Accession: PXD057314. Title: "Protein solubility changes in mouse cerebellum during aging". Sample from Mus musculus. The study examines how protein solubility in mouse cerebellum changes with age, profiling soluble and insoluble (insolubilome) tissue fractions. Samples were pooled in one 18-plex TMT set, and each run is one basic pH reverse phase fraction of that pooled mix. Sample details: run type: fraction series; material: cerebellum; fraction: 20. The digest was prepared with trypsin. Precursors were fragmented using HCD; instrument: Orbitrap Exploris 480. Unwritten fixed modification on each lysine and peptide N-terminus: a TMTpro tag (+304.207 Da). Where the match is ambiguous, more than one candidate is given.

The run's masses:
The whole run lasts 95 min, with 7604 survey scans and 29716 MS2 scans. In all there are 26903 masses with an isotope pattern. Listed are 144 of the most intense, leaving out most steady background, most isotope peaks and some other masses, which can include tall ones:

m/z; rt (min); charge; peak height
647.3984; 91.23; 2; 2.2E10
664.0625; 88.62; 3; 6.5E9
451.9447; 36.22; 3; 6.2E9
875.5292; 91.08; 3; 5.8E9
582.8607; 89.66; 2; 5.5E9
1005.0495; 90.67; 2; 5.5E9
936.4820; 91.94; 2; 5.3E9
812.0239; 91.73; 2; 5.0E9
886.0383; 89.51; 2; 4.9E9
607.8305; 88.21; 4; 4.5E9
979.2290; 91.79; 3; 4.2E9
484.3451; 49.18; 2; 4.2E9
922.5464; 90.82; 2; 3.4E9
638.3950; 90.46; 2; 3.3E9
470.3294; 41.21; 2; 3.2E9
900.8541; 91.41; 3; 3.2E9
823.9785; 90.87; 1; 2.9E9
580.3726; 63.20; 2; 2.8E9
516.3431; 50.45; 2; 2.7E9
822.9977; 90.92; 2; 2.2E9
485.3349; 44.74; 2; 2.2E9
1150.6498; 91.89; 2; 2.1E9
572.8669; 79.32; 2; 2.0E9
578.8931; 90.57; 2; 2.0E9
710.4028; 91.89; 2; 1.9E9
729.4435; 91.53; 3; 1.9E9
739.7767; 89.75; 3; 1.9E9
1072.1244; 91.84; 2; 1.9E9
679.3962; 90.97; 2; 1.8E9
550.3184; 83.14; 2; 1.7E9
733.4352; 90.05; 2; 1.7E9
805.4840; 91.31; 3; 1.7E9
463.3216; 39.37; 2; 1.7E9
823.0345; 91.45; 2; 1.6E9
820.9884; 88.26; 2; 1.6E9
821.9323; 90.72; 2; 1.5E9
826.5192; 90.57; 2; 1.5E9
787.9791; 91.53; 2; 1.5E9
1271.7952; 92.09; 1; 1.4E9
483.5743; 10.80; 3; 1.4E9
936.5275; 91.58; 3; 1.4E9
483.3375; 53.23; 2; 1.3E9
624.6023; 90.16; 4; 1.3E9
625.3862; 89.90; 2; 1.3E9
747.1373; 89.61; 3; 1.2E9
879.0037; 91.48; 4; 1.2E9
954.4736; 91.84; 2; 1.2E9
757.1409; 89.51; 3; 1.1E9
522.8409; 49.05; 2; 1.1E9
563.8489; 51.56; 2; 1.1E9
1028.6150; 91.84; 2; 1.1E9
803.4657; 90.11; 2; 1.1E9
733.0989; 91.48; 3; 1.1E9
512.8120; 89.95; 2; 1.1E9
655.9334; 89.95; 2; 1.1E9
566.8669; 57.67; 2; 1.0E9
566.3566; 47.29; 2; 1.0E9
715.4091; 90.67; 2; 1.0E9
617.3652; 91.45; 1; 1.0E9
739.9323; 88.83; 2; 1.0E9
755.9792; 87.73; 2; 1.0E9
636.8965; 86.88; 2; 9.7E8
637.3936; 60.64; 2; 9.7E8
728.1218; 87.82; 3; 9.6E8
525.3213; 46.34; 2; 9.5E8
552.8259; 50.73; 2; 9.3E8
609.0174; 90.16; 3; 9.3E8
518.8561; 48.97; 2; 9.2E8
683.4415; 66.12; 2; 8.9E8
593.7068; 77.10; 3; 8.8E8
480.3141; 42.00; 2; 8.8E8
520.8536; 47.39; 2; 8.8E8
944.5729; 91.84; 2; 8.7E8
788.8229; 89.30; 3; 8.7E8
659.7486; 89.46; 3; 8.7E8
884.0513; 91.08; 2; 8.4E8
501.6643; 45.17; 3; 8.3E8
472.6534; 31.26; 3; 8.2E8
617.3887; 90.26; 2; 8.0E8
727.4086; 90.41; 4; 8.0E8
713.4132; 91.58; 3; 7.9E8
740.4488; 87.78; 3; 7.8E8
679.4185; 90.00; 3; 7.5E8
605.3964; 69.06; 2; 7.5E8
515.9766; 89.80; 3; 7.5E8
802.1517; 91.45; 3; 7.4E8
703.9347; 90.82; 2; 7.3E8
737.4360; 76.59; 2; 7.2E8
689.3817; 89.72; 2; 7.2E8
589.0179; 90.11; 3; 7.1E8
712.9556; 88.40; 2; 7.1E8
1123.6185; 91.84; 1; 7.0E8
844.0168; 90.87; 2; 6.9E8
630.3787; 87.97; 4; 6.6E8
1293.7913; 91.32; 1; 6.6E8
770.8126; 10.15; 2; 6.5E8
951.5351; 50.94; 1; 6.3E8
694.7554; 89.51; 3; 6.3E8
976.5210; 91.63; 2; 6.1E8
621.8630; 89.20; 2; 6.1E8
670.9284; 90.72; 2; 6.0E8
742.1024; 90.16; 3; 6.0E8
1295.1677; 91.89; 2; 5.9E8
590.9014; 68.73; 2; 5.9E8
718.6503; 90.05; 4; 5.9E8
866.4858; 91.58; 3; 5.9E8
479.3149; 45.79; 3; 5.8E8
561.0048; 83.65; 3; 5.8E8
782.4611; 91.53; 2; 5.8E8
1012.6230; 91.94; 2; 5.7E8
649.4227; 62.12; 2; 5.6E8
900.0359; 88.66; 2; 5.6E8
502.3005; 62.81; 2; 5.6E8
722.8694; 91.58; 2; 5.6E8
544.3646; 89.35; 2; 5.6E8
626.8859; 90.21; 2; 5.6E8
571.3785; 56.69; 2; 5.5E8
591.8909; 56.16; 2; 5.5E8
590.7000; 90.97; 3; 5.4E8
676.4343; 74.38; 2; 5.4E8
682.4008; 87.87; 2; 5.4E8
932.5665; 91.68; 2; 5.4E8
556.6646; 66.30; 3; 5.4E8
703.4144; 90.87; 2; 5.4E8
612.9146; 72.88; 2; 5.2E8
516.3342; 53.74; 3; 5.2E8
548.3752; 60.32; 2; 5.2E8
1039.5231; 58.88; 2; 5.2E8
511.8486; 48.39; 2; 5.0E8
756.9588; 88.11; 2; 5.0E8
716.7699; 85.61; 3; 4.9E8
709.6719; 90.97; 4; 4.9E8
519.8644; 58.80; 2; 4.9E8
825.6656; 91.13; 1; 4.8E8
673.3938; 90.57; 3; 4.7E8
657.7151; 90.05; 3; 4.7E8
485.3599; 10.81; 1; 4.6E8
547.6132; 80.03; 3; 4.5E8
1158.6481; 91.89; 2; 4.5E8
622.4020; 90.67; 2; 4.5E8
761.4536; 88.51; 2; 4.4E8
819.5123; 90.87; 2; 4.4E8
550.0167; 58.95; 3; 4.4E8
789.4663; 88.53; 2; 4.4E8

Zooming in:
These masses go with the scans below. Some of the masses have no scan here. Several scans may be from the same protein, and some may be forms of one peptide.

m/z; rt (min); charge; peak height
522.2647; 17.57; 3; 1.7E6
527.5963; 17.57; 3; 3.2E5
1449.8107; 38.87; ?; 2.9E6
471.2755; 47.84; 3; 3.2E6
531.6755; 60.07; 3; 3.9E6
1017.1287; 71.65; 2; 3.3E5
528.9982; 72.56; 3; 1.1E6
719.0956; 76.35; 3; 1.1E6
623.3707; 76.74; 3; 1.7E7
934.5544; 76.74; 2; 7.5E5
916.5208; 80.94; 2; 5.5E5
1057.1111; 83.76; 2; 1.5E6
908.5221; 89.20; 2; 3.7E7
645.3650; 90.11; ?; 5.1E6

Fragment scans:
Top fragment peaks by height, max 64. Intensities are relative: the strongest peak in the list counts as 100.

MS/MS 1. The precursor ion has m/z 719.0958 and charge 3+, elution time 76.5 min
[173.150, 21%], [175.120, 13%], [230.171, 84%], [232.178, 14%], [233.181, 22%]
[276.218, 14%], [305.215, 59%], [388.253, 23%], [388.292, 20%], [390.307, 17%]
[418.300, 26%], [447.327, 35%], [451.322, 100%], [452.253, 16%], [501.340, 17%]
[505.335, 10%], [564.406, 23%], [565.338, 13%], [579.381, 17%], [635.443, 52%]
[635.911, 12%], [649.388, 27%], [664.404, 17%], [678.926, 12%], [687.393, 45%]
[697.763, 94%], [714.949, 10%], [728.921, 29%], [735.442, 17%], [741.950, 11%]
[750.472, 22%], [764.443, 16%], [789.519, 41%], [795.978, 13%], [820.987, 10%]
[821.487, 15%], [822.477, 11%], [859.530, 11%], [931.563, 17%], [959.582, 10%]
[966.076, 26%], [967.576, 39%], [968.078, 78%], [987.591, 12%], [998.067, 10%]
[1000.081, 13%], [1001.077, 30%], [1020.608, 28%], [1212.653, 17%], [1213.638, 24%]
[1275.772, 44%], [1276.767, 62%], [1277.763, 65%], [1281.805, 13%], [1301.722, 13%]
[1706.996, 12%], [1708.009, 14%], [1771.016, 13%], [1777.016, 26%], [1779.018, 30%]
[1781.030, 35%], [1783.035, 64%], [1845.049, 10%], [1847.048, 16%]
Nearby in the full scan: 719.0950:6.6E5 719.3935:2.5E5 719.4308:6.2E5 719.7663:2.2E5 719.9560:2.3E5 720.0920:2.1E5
Candidate: M[Oxidation]IYASSKDAIK - strong, 90%
Protein: Cofilin-2 (Cfl2, P45591) (or a close relative)
Interpreted peaks: [(305.215, "tag ion"), (451.322, "y1"), (452.253, "b1"), (501.340, "b2-CH4SO"), (564.406, "y2"), (565.338, "b2"), (635.443, "y3"), (664.404, "b3-CH4SO"), (678.926, "y7²⁺"), (697.763, "precursor-CH4SO³⁺"), (735.442, "b4-CH4SO"), (750.472, "y4"), (795.978, "y9²⁺"), (822.477, "b5-CH4SO")]
Another precursor seems to contribute: ISGSPLQK/2 at m/z 719.45, with b2 505.335, y2 579.381, b4 649.388, y4 789.519, b6 859.530, b7 987.591, y7 1020.608

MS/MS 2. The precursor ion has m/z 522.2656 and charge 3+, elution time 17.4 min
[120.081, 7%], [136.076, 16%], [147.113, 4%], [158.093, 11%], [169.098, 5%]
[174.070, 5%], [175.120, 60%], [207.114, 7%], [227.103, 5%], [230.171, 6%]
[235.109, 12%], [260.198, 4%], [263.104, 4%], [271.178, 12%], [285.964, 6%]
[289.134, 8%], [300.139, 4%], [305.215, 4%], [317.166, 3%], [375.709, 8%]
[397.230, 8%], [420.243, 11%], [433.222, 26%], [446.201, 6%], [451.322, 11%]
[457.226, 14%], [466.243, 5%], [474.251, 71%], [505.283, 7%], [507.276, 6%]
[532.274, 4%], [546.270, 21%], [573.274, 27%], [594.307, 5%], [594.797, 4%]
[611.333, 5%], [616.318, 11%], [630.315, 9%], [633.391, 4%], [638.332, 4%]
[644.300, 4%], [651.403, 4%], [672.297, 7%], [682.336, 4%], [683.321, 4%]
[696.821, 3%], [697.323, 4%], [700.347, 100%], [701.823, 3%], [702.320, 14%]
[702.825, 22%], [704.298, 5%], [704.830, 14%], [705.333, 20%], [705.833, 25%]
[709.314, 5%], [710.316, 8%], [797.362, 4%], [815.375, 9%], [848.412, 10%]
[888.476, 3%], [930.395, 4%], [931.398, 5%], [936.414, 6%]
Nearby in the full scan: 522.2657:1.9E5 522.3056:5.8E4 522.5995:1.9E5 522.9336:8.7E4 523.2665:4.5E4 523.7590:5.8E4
Candidate: DSSRDPEPAMR - very strong, 99%
Protein: ADP-ribosylation factor GTPase-activating protein 3 (Arfgap3, Q9D8S3)
Interpreted peaks: [(158.093, "y1-NH3"), (169.098, "int. PA"), (175.120, "y1"), (227.103, "int. PE"), (289.134, "y2-NH3"), (300.139, "int. PAM"), (305.215, "tag ion"), (375.709, "b4²⁺"), (420.243, "b1"), (433.222, "b5²⁺"), (446.201, "int. SSRD"), (457.226, "y4-NH3"), (474.251, "y4"), (507.276, "b2"), (546.270, "b7²⁺"), (573.274, "y10²⁺"), (594.307, "b3"), (594.797, "b8²⁺"), (630.315, "b9²⁺"), (682.336, "y6-H2O"), (683.321, "y6-NH3"), (700.347, "y6"), (797.362, "y7-H2O"), (815.375, "y7"), (848.412, "b5-NH3")]

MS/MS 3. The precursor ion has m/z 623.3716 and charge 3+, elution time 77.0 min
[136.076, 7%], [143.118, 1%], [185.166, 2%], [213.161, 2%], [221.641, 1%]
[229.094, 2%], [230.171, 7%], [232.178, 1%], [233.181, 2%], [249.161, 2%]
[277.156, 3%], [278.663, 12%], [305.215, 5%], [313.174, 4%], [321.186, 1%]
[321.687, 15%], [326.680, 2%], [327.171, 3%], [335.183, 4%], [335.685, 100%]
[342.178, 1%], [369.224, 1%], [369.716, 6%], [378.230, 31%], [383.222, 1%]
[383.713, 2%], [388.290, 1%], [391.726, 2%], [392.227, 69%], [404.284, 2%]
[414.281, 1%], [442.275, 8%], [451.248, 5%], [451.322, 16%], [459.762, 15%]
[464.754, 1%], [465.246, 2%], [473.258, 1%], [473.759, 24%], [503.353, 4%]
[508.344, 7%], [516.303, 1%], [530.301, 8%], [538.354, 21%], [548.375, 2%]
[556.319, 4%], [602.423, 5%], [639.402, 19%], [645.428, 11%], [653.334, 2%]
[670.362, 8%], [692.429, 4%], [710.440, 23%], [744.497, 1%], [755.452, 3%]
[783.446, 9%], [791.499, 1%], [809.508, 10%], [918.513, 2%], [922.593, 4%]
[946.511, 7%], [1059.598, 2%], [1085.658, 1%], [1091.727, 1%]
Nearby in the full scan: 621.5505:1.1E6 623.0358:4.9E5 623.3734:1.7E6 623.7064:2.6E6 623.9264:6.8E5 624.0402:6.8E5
Candidate: HNNLYLVATSK - very strong, 99%
Protein: AP-1 complex subunit mu-1 (Ap1m1, P35585)
Interpreted peaks: [(136.076, "immonium Y"), (185.166, "int. LV-CO"), (213.161, "int. LV"), (221.641, "b1²⁺"), (229.094, "int. NN"), (249.161, "int. LY-CO"), (277.156, "int. LY"), (278.663, "b2²⁺"), (305.215, "tag ion"), (326.680, "b3-H2O²⁺"), (327.171, "b3-NH3²⁺"), (335.685, "b3²⁺"), (342.178, "int. NNL"), (383.222, "b4-H2O²⁺"), (383.713, "b4-NH3²⁺"), (392.227, "b4²⁺"), (414.281, "a1"), (442.275, "b1"), (451.322, "y1"), (464.754, "b5-H2O²⁺"), (465.246, "b5-NH3²⁺"), (473.759, "b5²⁺"), (530.301, "b6²⁺"), (538.354, "y2"), (556.319, "b2"), (639.402, "y3"), (653.334, "b3-NH3"), (670.362, "b3"), (692.429, "y4-H2O"), (710.440, "y4"), (755.452, "a4"), (783.446, "b4"), (791.499, "y5-H2O"), (809.508, "y5"), (918.513, "a5"), (922.593, "y6"), (946.511, "b5"), (1059.598, "b6"), (1085.658, "y7")]

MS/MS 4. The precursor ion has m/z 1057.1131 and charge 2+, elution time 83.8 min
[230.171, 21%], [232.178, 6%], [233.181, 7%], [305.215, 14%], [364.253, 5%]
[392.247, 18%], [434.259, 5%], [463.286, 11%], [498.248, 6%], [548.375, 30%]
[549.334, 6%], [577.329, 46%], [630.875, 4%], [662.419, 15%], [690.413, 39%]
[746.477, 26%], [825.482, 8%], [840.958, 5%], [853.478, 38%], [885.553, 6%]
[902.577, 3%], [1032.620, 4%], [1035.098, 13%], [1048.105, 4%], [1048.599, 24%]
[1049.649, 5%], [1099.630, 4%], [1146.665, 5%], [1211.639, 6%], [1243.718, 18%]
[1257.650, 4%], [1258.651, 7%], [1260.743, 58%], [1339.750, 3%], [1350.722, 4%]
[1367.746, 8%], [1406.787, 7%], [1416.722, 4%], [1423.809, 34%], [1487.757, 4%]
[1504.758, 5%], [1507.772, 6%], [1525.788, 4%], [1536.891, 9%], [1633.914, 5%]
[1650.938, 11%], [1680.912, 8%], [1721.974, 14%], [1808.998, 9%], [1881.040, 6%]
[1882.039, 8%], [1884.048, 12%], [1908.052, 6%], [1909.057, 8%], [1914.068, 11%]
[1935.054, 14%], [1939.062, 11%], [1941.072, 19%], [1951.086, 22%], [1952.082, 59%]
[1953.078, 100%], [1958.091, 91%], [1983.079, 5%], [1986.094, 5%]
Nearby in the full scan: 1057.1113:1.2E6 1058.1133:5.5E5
Candidate: SANIYPNFRPTPK - very strong, 99%
Protein: NADH dehydrogenase [ubiquinone] 1 beta subcomplex subunit 4 (Ndufb4, Q9CQC7)
Interpreted peaks: [(305.215, "tag ion"), (364.253, "a1"), (392.247, "b1"), (463.286, "b2"), (548.375, "y2"), (549.334, "a3"), (577.329, "b3"), (630.875, "y8²⁺"), (662.419, "a4"), (690.413, "b4"), (746.477, "y4"), (825.482, "a5"), (853.478, "b5"), (885.553, "y5-NH3"), (902.577, "y5"), (1032.620, "y6-NH3"), (1048.105, "precursor-H2O²⁺"), (1048.599, "precursor-NH3²⁺"), (1049.649, "y6"), (1146.665, "y7-NH3"), (1211.639, "b8"), (1243.718, "y8-NH3"), (1260.743, "y8"), (1339.750, "a9"), (1350.722, "b9-NH3"), (1367.746, "b9"), (1406.787, "y9-NH3"), (1423.809, "y9"), (1536.891, "y10"), (1633.914, "y11-NH3"), (1650.938, "y11"), (1721.974, "y12")]

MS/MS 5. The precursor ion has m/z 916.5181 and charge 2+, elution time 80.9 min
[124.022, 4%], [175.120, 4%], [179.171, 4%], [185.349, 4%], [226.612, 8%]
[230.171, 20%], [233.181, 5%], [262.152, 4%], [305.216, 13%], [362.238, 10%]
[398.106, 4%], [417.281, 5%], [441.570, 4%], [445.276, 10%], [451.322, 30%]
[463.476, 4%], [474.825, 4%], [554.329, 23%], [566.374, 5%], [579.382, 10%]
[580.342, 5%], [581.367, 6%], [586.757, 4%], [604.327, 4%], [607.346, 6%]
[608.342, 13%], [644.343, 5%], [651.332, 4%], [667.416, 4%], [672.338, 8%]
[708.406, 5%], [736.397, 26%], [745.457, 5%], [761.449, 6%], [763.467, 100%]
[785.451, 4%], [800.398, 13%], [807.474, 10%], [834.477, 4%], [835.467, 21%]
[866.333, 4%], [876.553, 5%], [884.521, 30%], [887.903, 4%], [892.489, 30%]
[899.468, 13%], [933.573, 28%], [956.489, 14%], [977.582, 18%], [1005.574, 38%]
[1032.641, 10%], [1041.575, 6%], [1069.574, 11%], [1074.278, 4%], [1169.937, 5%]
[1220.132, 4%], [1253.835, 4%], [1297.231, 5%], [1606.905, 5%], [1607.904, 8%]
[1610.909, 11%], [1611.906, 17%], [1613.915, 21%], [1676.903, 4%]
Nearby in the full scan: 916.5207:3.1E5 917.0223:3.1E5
Candidate: GM[Oxidation]YQVGLPSQK - very strong, 99%
Protein: UDP-N-acetylhexosamine pyrophosphorylase-like protein 1 (Uap1l1, Q3TW96)
Interpreted peaks: [(305.216, "tag ion"), (362.238, "b1"), (445.276, "b2-CH4SO"), (451.322, "y1"), (579.382, "y2"), (608.342, "b3-CH4SO"), (644.343, "a3"), (672.338, "b3"), (736.397, "b4-CH4SO"), (745.457, "y4-H2O"), (763.467, "y4"), (800.398, "b4"), (835.467, "b5-CH4SO"), (876.553, "y5"), (884.521, "precursor-CH4SO²⁺"), (892.489, "b6-CH4SO"), (899.468, "b5"), (933.573, "y6"), (956.489, "b6"), (1005.574, "b7-CH4SO"), (1032.641, "y7"), (1041.575, "a7"), (1069.574, "b7")]

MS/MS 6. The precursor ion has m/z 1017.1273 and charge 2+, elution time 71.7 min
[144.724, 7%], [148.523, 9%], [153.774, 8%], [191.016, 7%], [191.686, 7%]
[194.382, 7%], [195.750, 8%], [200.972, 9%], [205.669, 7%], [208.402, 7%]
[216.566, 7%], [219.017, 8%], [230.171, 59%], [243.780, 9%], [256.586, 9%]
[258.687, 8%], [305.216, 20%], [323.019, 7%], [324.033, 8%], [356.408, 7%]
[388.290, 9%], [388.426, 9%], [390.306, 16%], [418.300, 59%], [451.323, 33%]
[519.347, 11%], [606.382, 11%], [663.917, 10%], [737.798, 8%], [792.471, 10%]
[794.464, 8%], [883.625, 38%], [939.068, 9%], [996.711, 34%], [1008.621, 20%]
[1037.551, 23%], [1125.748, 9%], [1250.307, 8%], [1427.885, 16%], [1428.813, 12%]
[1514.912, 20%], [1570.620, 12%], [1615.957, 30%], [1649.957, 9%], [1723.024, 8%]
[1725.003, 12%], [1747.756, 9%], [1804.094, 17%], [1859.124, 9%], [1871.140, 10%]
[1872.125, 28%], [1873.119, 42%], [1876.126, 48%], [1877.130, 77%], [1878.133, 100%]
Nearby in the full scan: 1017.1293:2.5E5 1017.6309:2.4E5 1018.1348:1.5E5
Candidate: LTSTSNELKK - very strong, 99%
Protein: UV radiation resistance-associated protein (Uvrag, Q8K245)
Interpreted peaks: [(305.216, "tag ion"), (390.306, "a1"), (418.300, "b1"), (451.323, "y1"), (519.347, "b2"), (606.382, "b3"), (663.917, "y6²⁺"), (794.464, "b5"), (883.625, "y2"), (996.711, "y3"), (1008.621, "precursor-NH3²⁺"), (1037.551, "b7"), (1125.748, "y4"), (1427.885, "y7"), (1514.912, "y8"), (1615.957, "y9")]

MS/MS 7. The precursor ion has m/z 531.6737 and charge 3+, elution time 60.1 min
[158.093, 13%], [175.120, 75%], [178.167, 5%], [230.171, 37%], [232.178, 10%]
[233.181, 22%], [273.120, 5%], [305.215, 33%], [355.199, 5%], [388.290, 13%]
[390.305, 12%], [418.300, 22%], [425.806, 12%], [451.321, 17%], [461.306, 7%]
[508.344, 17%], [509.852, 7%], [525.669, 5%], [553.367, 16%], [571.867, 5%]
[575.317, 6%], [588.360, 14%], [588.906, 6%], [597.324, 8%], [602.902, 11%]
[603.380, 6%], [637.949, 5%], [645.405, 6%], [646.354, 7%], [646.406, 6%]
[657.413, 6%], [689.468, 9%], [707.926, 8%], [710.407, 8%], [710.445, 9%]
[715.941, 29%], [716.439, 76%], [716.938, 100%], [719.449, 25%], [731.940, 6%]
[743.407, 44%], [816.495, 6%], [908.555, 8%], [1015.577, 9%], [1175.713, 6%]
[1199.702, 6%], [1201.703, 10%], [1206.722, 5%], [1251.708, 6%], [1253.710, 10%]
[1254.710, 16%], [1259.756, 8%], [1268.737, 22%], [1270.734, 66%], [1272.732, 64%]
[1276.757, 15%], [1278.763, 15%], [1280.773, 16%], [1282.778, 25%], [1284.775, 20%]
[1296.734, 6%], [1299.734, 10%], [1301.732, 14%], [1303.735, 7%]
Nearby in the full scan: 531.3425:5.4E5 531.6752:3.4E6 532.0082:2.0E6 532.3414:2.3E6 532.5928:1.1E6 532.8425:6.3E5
Candidate: IKPASVVDR - very strong, 99%
Protein: Glutamate receptor interacting protein 2 (Grip2, G3XA20)
Interpreted peaks: [(158.093, "y1-NH3"), (175.120, "y1"), (273.120, "y2-NH3"), (305.215, "tag ion"), (355.199, "int. PASV"), (390.305, "a1"), (418.300, "b1"), (425.806, "b2²⁺"), (509.852, "b4²⁺"), (525.669, "precursor-H2O³⁺"), (553.367, "b5²⁺"), (575.317, "y5"), (588.360, "y8²⁺"), (602.902, "b6²⁺"), (646.354, "y6"), (743.407, "y7"), (1175.713, "y8")]

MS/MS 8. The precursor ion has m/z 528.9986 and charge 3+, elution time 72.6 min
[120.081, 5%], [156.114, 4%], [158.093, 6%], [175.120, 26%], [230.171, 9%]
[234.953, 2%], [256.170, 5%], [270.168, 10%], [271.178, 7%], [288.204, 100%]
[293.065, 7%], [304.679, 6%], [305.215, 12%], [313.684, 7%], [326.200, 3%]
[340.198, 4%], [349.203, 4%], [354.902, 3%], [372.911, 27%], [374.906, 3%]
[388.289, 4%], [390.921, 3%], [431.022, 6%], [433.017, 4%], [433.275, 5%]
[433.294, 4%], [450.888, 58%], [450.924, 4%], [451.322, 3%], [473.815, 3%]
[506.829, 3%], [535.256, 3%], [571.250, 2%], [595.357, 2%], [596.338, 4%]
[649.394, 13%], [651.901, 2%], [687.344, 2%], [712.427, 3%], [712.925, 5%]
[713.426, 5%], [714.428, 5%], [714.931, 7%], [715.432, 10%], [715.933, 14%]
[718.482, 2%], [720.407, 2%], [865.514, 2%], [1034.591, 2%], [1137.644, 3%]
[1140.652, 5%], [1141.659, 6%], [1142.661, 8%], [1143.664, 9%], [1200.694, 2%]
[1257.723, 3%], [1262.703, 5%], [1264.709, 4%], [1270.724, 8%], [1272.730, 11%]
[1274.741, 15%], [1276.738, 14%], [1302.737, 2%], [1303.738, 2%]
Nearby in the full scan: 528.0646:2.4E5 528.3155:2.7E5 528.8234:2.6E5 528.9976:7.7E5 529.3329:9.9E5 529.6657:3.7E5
Candidate: QKFVADLR - very strong, 99%
Protein: Phosphomannomutase 2 (Pmm2, Q9Z2M7)
Interpreted peaks: [(120.081, "immonium F"), (158.093, "y1-NH3"), (175.120, "y1"), (271.178, "y2-NH3"), (288.204, "y2"), (305.215, "tag ion"), (433.275, "b1"), (433.294, "b2²⁺"), (506.829, "b3²⁺"), (649.394, "b6²⁺"), (720.407, "y6")]

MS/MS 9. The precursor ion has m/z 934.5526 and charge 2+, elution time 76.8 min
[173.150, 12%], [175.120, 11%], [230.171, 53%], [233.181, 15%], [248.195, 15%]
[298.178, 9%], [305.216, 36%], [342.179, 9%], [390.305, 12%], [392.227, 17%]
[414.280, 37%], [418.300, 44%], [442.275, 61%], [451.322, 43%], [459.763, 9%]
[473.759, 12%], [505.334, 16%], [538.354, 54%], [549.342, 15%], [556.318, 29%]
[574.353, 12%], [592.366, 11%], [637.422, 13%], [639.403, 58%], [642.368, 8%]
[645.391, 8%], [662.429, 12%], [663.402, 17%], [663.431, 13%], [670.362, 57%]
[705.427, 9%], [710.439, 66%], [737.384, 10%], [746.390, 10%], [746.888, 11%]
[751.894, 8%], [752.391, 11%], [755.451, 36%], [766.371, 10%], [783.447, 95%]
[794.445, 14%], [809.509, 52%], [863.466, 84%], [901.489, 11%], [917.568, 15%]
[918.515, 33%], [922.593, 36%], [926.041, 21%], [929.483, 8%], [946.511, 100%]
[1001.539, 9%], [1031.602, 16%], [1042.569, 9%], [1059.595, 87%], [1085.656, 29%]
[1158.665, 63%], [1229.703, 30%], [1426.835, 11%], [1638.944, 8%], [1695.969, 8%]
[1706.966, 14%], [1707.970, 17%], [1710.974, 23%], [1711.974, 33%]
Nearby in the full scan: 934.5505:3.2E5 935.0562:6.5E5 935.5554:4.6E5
The same neutral mass as scan 3, in a different charge state and at about the same time. Recurring here: scan 3's b6, y1, y2, y3, y4, y5, y6 and y7.
Candidate: HNNLYLVATSK - very strong, 99%
Protein: AP-1 complex subunit mu-1 (Ap1m1, P35585)
Interpreted peaks: [(305.216, "tag ion"), (342.179, "int. NNL"), (414.280, "a1"), (442.275, "b1"), (451.322, "y1"), (473.759, "b5²⁺"), (538.354, "y2"), (556.318, "b2"), (639.403, "y3"), (642.368, "a3"), (670.362, "b3"), (710.439, "y4"), (755.451, "a4"), (783.447, "b4"), (809.509, "y5"), (918.515, "a5"), (922.593, "y6"), (926.041, "precursor-NH3²⁺"), (929.483, "b5-NH3"), (946.511, "b5"), (1031.602, "a6"), (1042.569, "b6-NH3"), (1059.595, "b6"), (1085.656, "y7"), (1158.665, "b7"), (1229.703, "b8"), (1426.835, "y10")]

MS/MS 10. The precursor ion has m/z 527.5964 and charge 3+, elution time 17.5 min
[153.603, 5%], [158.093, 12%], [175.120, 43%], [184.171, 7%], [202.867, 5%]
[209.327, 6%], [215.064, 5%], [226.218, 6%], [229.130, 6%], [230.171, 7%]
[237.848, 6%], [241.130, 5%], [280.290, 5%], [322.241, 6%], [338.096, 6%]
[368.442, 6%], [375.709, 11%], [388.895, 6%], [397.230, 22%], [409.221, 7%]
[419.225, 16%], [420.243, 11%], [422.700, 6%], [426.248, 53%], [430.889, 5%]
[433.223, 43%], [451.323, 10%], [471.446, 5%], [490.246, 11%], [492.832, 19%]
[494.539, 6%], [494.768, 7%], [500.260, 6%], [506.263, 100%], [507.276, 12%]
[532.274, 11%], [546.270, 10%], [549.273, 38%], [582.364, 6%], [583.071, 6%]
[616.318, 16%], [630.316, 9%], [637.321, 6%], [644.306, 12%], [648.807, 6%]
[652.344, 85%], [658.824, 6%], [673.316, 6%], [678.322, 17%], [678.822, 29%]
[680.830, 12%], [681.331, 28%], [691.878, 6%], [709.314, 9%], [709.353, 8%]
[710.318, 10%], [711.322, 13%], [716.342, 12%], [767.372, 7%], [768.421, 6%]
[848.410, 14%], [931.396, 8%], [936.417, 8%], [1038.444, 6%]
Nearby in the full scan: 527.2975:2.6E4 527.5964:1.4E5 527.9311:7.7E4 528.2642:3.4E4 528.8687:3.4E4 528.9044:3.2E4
Relative to scan 2, the neutral mass is about 15.99 Da heavier. Recurring here: scan 2's b1, b2, b4²⁺, b5²⁺, b7²⁺, b9²⁺ and y1. Moved by the same mass: that scan's y4 to 490.246, y6 to 716.342.
Candidate: DSSRDPEPAM[Oxidation]R - very strong, 99%
Protein: ADP-ribosylation factor GTPase-activating protein 3 (Arfgap3, Q9D8S3)
Interpreted peaks: [(158.093, "y1-NH3"), (175.120, "y1"), (375.709, "b4²⁺"), (420.243, "b1"), (426.248, "y4-CH4SO"), (433.223, "b5²⁺"), (490.246, "y4"), (506.263, "precursor-CH4SO³⁺"), (507.276, "b2"), (546.270, "b7²⁺"), (630.316, "b9²⁺"), (652.344, "y6-CH4SO"), (716.342, "y6"), (767.372, "y7-CH4SO"), (848.410, "b5-NH3")]

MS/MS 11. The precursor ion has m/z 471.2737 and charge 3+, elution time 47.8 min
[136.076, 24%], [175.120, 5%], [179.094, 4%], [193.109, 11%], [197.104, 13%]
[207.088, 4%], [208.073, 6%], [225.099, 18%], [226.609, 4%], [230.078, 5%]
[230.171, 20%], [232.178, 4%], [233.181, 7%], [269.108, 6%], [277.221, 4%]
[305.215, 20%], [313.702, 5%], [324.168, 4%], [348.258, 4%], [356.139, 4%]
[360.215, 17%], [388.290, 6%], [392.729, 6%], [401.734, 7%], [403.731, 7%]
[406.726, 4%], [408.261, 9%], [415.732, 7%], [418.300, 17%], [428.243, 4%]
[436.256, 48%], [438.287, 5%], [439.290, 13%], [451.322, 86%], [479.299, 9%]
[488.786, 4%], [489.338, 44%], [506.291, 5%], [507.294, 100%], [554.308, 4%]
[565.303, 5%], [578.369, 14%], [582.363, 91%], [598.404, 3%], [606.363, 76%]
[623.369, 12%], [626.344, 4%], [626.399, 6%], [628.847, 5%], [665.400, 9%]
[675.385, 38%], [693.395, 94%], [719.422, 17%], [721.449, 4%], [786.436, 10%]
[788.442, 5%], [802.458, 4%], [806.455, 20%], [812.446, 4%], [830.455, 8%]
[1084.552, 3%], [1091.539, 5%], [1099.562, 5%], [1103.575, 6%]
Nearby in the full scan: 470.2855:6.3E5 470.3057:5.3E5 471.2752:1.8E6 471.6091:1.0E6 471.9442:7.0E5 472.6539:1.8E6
Candidate: MAVSHMK - very strong, 99%
Protein: Aryl hydrocarbon receptor nuclear translocator 2 (Arnt2, Q61324) (or a close relative)
Interpreted peaks: [(197.104, "int. SH-CO"), (207.088, "int. SH-H2O"), (225.099, "int. SH"), (269.108, "int. HM"), (305.215, "tag ion"), (324.168, "int. VSH"), (356.139, "int. SHM"), (360.215, "y3²⁺"), (403.731, "y4²⁺"), (406.726, "b5-H2O²⁺"), (408.261, "a1"), (415.732, "b5²⁺"), (436.256, "b1"), (451.322, "y1"), (479.299, "a2"), (488.786, "y6²⁺"), (507.294, "b2"), (578.369, "a3"), (582.363, "y2"), (606.363, "b3"), (665.400, "a4"), (675.385, "b4-H2O"), (693.395, "b4"), (719.422, "y3"), (788.442, "y4-H2O"), (802.458, "a5"), (806.455, "y4"), (812.446, "b5-H2O"), (830.455, "b5")]

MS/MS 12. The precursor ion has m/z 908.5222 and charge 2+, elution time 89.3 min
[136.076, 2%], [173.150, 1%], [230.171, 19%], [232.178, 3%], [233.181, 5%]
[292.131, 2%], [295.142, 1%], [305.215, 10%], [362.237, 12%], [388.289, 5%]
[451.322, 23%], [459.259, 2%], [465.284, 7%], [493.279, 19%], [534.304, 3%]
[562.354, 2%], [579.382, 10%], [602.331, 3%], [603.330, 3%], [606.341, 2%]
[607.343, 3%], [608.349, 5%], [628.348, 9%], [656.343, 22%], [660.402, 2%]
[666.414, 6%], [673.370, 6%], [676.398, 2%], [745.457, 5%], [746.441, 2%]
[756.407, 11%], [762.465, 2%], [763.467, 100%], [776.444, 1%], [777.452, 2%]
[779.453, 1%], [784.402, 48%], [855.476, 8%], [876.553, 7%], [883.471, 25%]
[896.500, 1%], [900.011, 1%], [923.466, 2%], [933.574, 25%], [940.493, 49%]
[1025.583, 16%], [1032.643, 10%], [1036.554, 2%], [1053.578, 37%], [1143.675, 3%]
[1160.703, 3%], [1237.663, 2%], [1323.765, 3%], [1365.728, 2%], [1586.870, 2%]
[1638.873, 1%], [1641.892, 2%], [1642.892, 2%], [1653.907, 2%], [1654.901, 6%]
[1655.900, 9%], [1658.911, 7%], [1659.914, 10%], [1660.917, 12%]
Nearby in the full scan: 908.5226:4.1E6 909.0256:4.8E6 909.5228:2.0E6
Relative to scan 5, the neutral mass is about 15.99 Da lighter. Recurring here: that scan's b1, y1, y2, y4, y5, y6 and y7. Moved by the same mass: that scan's b3 to 656.343, b4 to 784.402, b5 to 883.471, b6 to 940.493, b7 to 1053.578.
Candidate: GMYQVGLPSQK - very strong, 99%
Protein: UDP-N-acetylhexosamine pyrophosphorylase-like protein 1 (Uap1l1, Q3TW96)
Interpreted peaks: [(136.076, "immonium Y"), (292.131, "int. YQ"), (305.215, "tag ion"), (362.237, "b1"), (451.322, "y1"), (465.284, "a2"), (493.279, "b2"), (562.354, "y2-NH3"), (579.382, "y2"), (628.348, "a3"), (656.343, "b3"), (666.414, "y3"), (745.457, "y4-H2O"), (746.441, "y4-NH3"), (756.407, "a4"), (763.467, "y4"), (784.402, "b4"), (855.476, "a5"), (876.553, "y5"), (883.471, "b5"), (900.011, "precursor-NH3²⁺"), (923.466, "b6-NH3"), (933.574, "y6"), (940.493, "b6"), (1025.583, "a7"), (1032.643, "y7"), (1036.554, "b7-NH3"), (1053.578, "b7"), (1143.675, "y8-NH3"), (1160.703, "y8"), (1237.663, "b9"), (1323.765, "y9"), (1365.728, "b10")]

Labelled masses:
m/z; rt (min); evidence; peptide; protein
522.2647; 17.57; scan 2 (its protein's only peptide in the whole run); DSSRDPEPAMR; Arfgap3 (rests on one peptide)
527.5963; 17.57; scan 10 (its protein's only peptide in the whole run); DSSRDPEPAM[Oxidation]R; Arfgap3 (rests on one peptide)
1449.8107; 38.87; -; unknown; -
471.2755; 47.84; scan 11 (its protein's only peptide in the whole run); MAVSHMK; Arnt2 (or a close relative) (rests on one peptide)
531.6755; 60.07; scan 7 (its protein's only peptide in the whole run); IKPASVVDR; Grip2 (rests on one peptide)
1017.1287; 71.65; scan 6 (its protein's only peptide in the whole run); LTSTSNELKK; Uvrag (rests on one peptide)
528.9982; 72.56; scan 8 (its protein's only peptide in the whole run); QKFVADLR; Pmm2 (rests on one peptide)
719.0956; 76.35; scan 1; M[Oxidation]IYASSKDAIK; Cfl2 (or a close relative)
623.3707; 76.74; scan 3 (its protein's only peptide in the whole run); HNNLYLVATSK; Ap1m1 (rests on one peptide)
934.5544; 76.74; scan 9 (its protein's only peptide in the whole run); HNNLYLVATSK; Ap1m1 (rests on one peptide)
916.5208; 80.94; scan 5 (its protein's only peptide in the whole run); GM[Oxidation]YQVGLPSQK; Uap1l1 (rests on one peptide)
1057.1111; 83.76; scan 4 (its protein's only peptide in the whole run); SANIYPNFRPTPK; Ndufb4 (rests on one peptide)
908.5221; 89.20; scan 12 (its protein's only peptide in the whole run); GMYQVGLPSQK; Uap1l1 (rests on one peptide)
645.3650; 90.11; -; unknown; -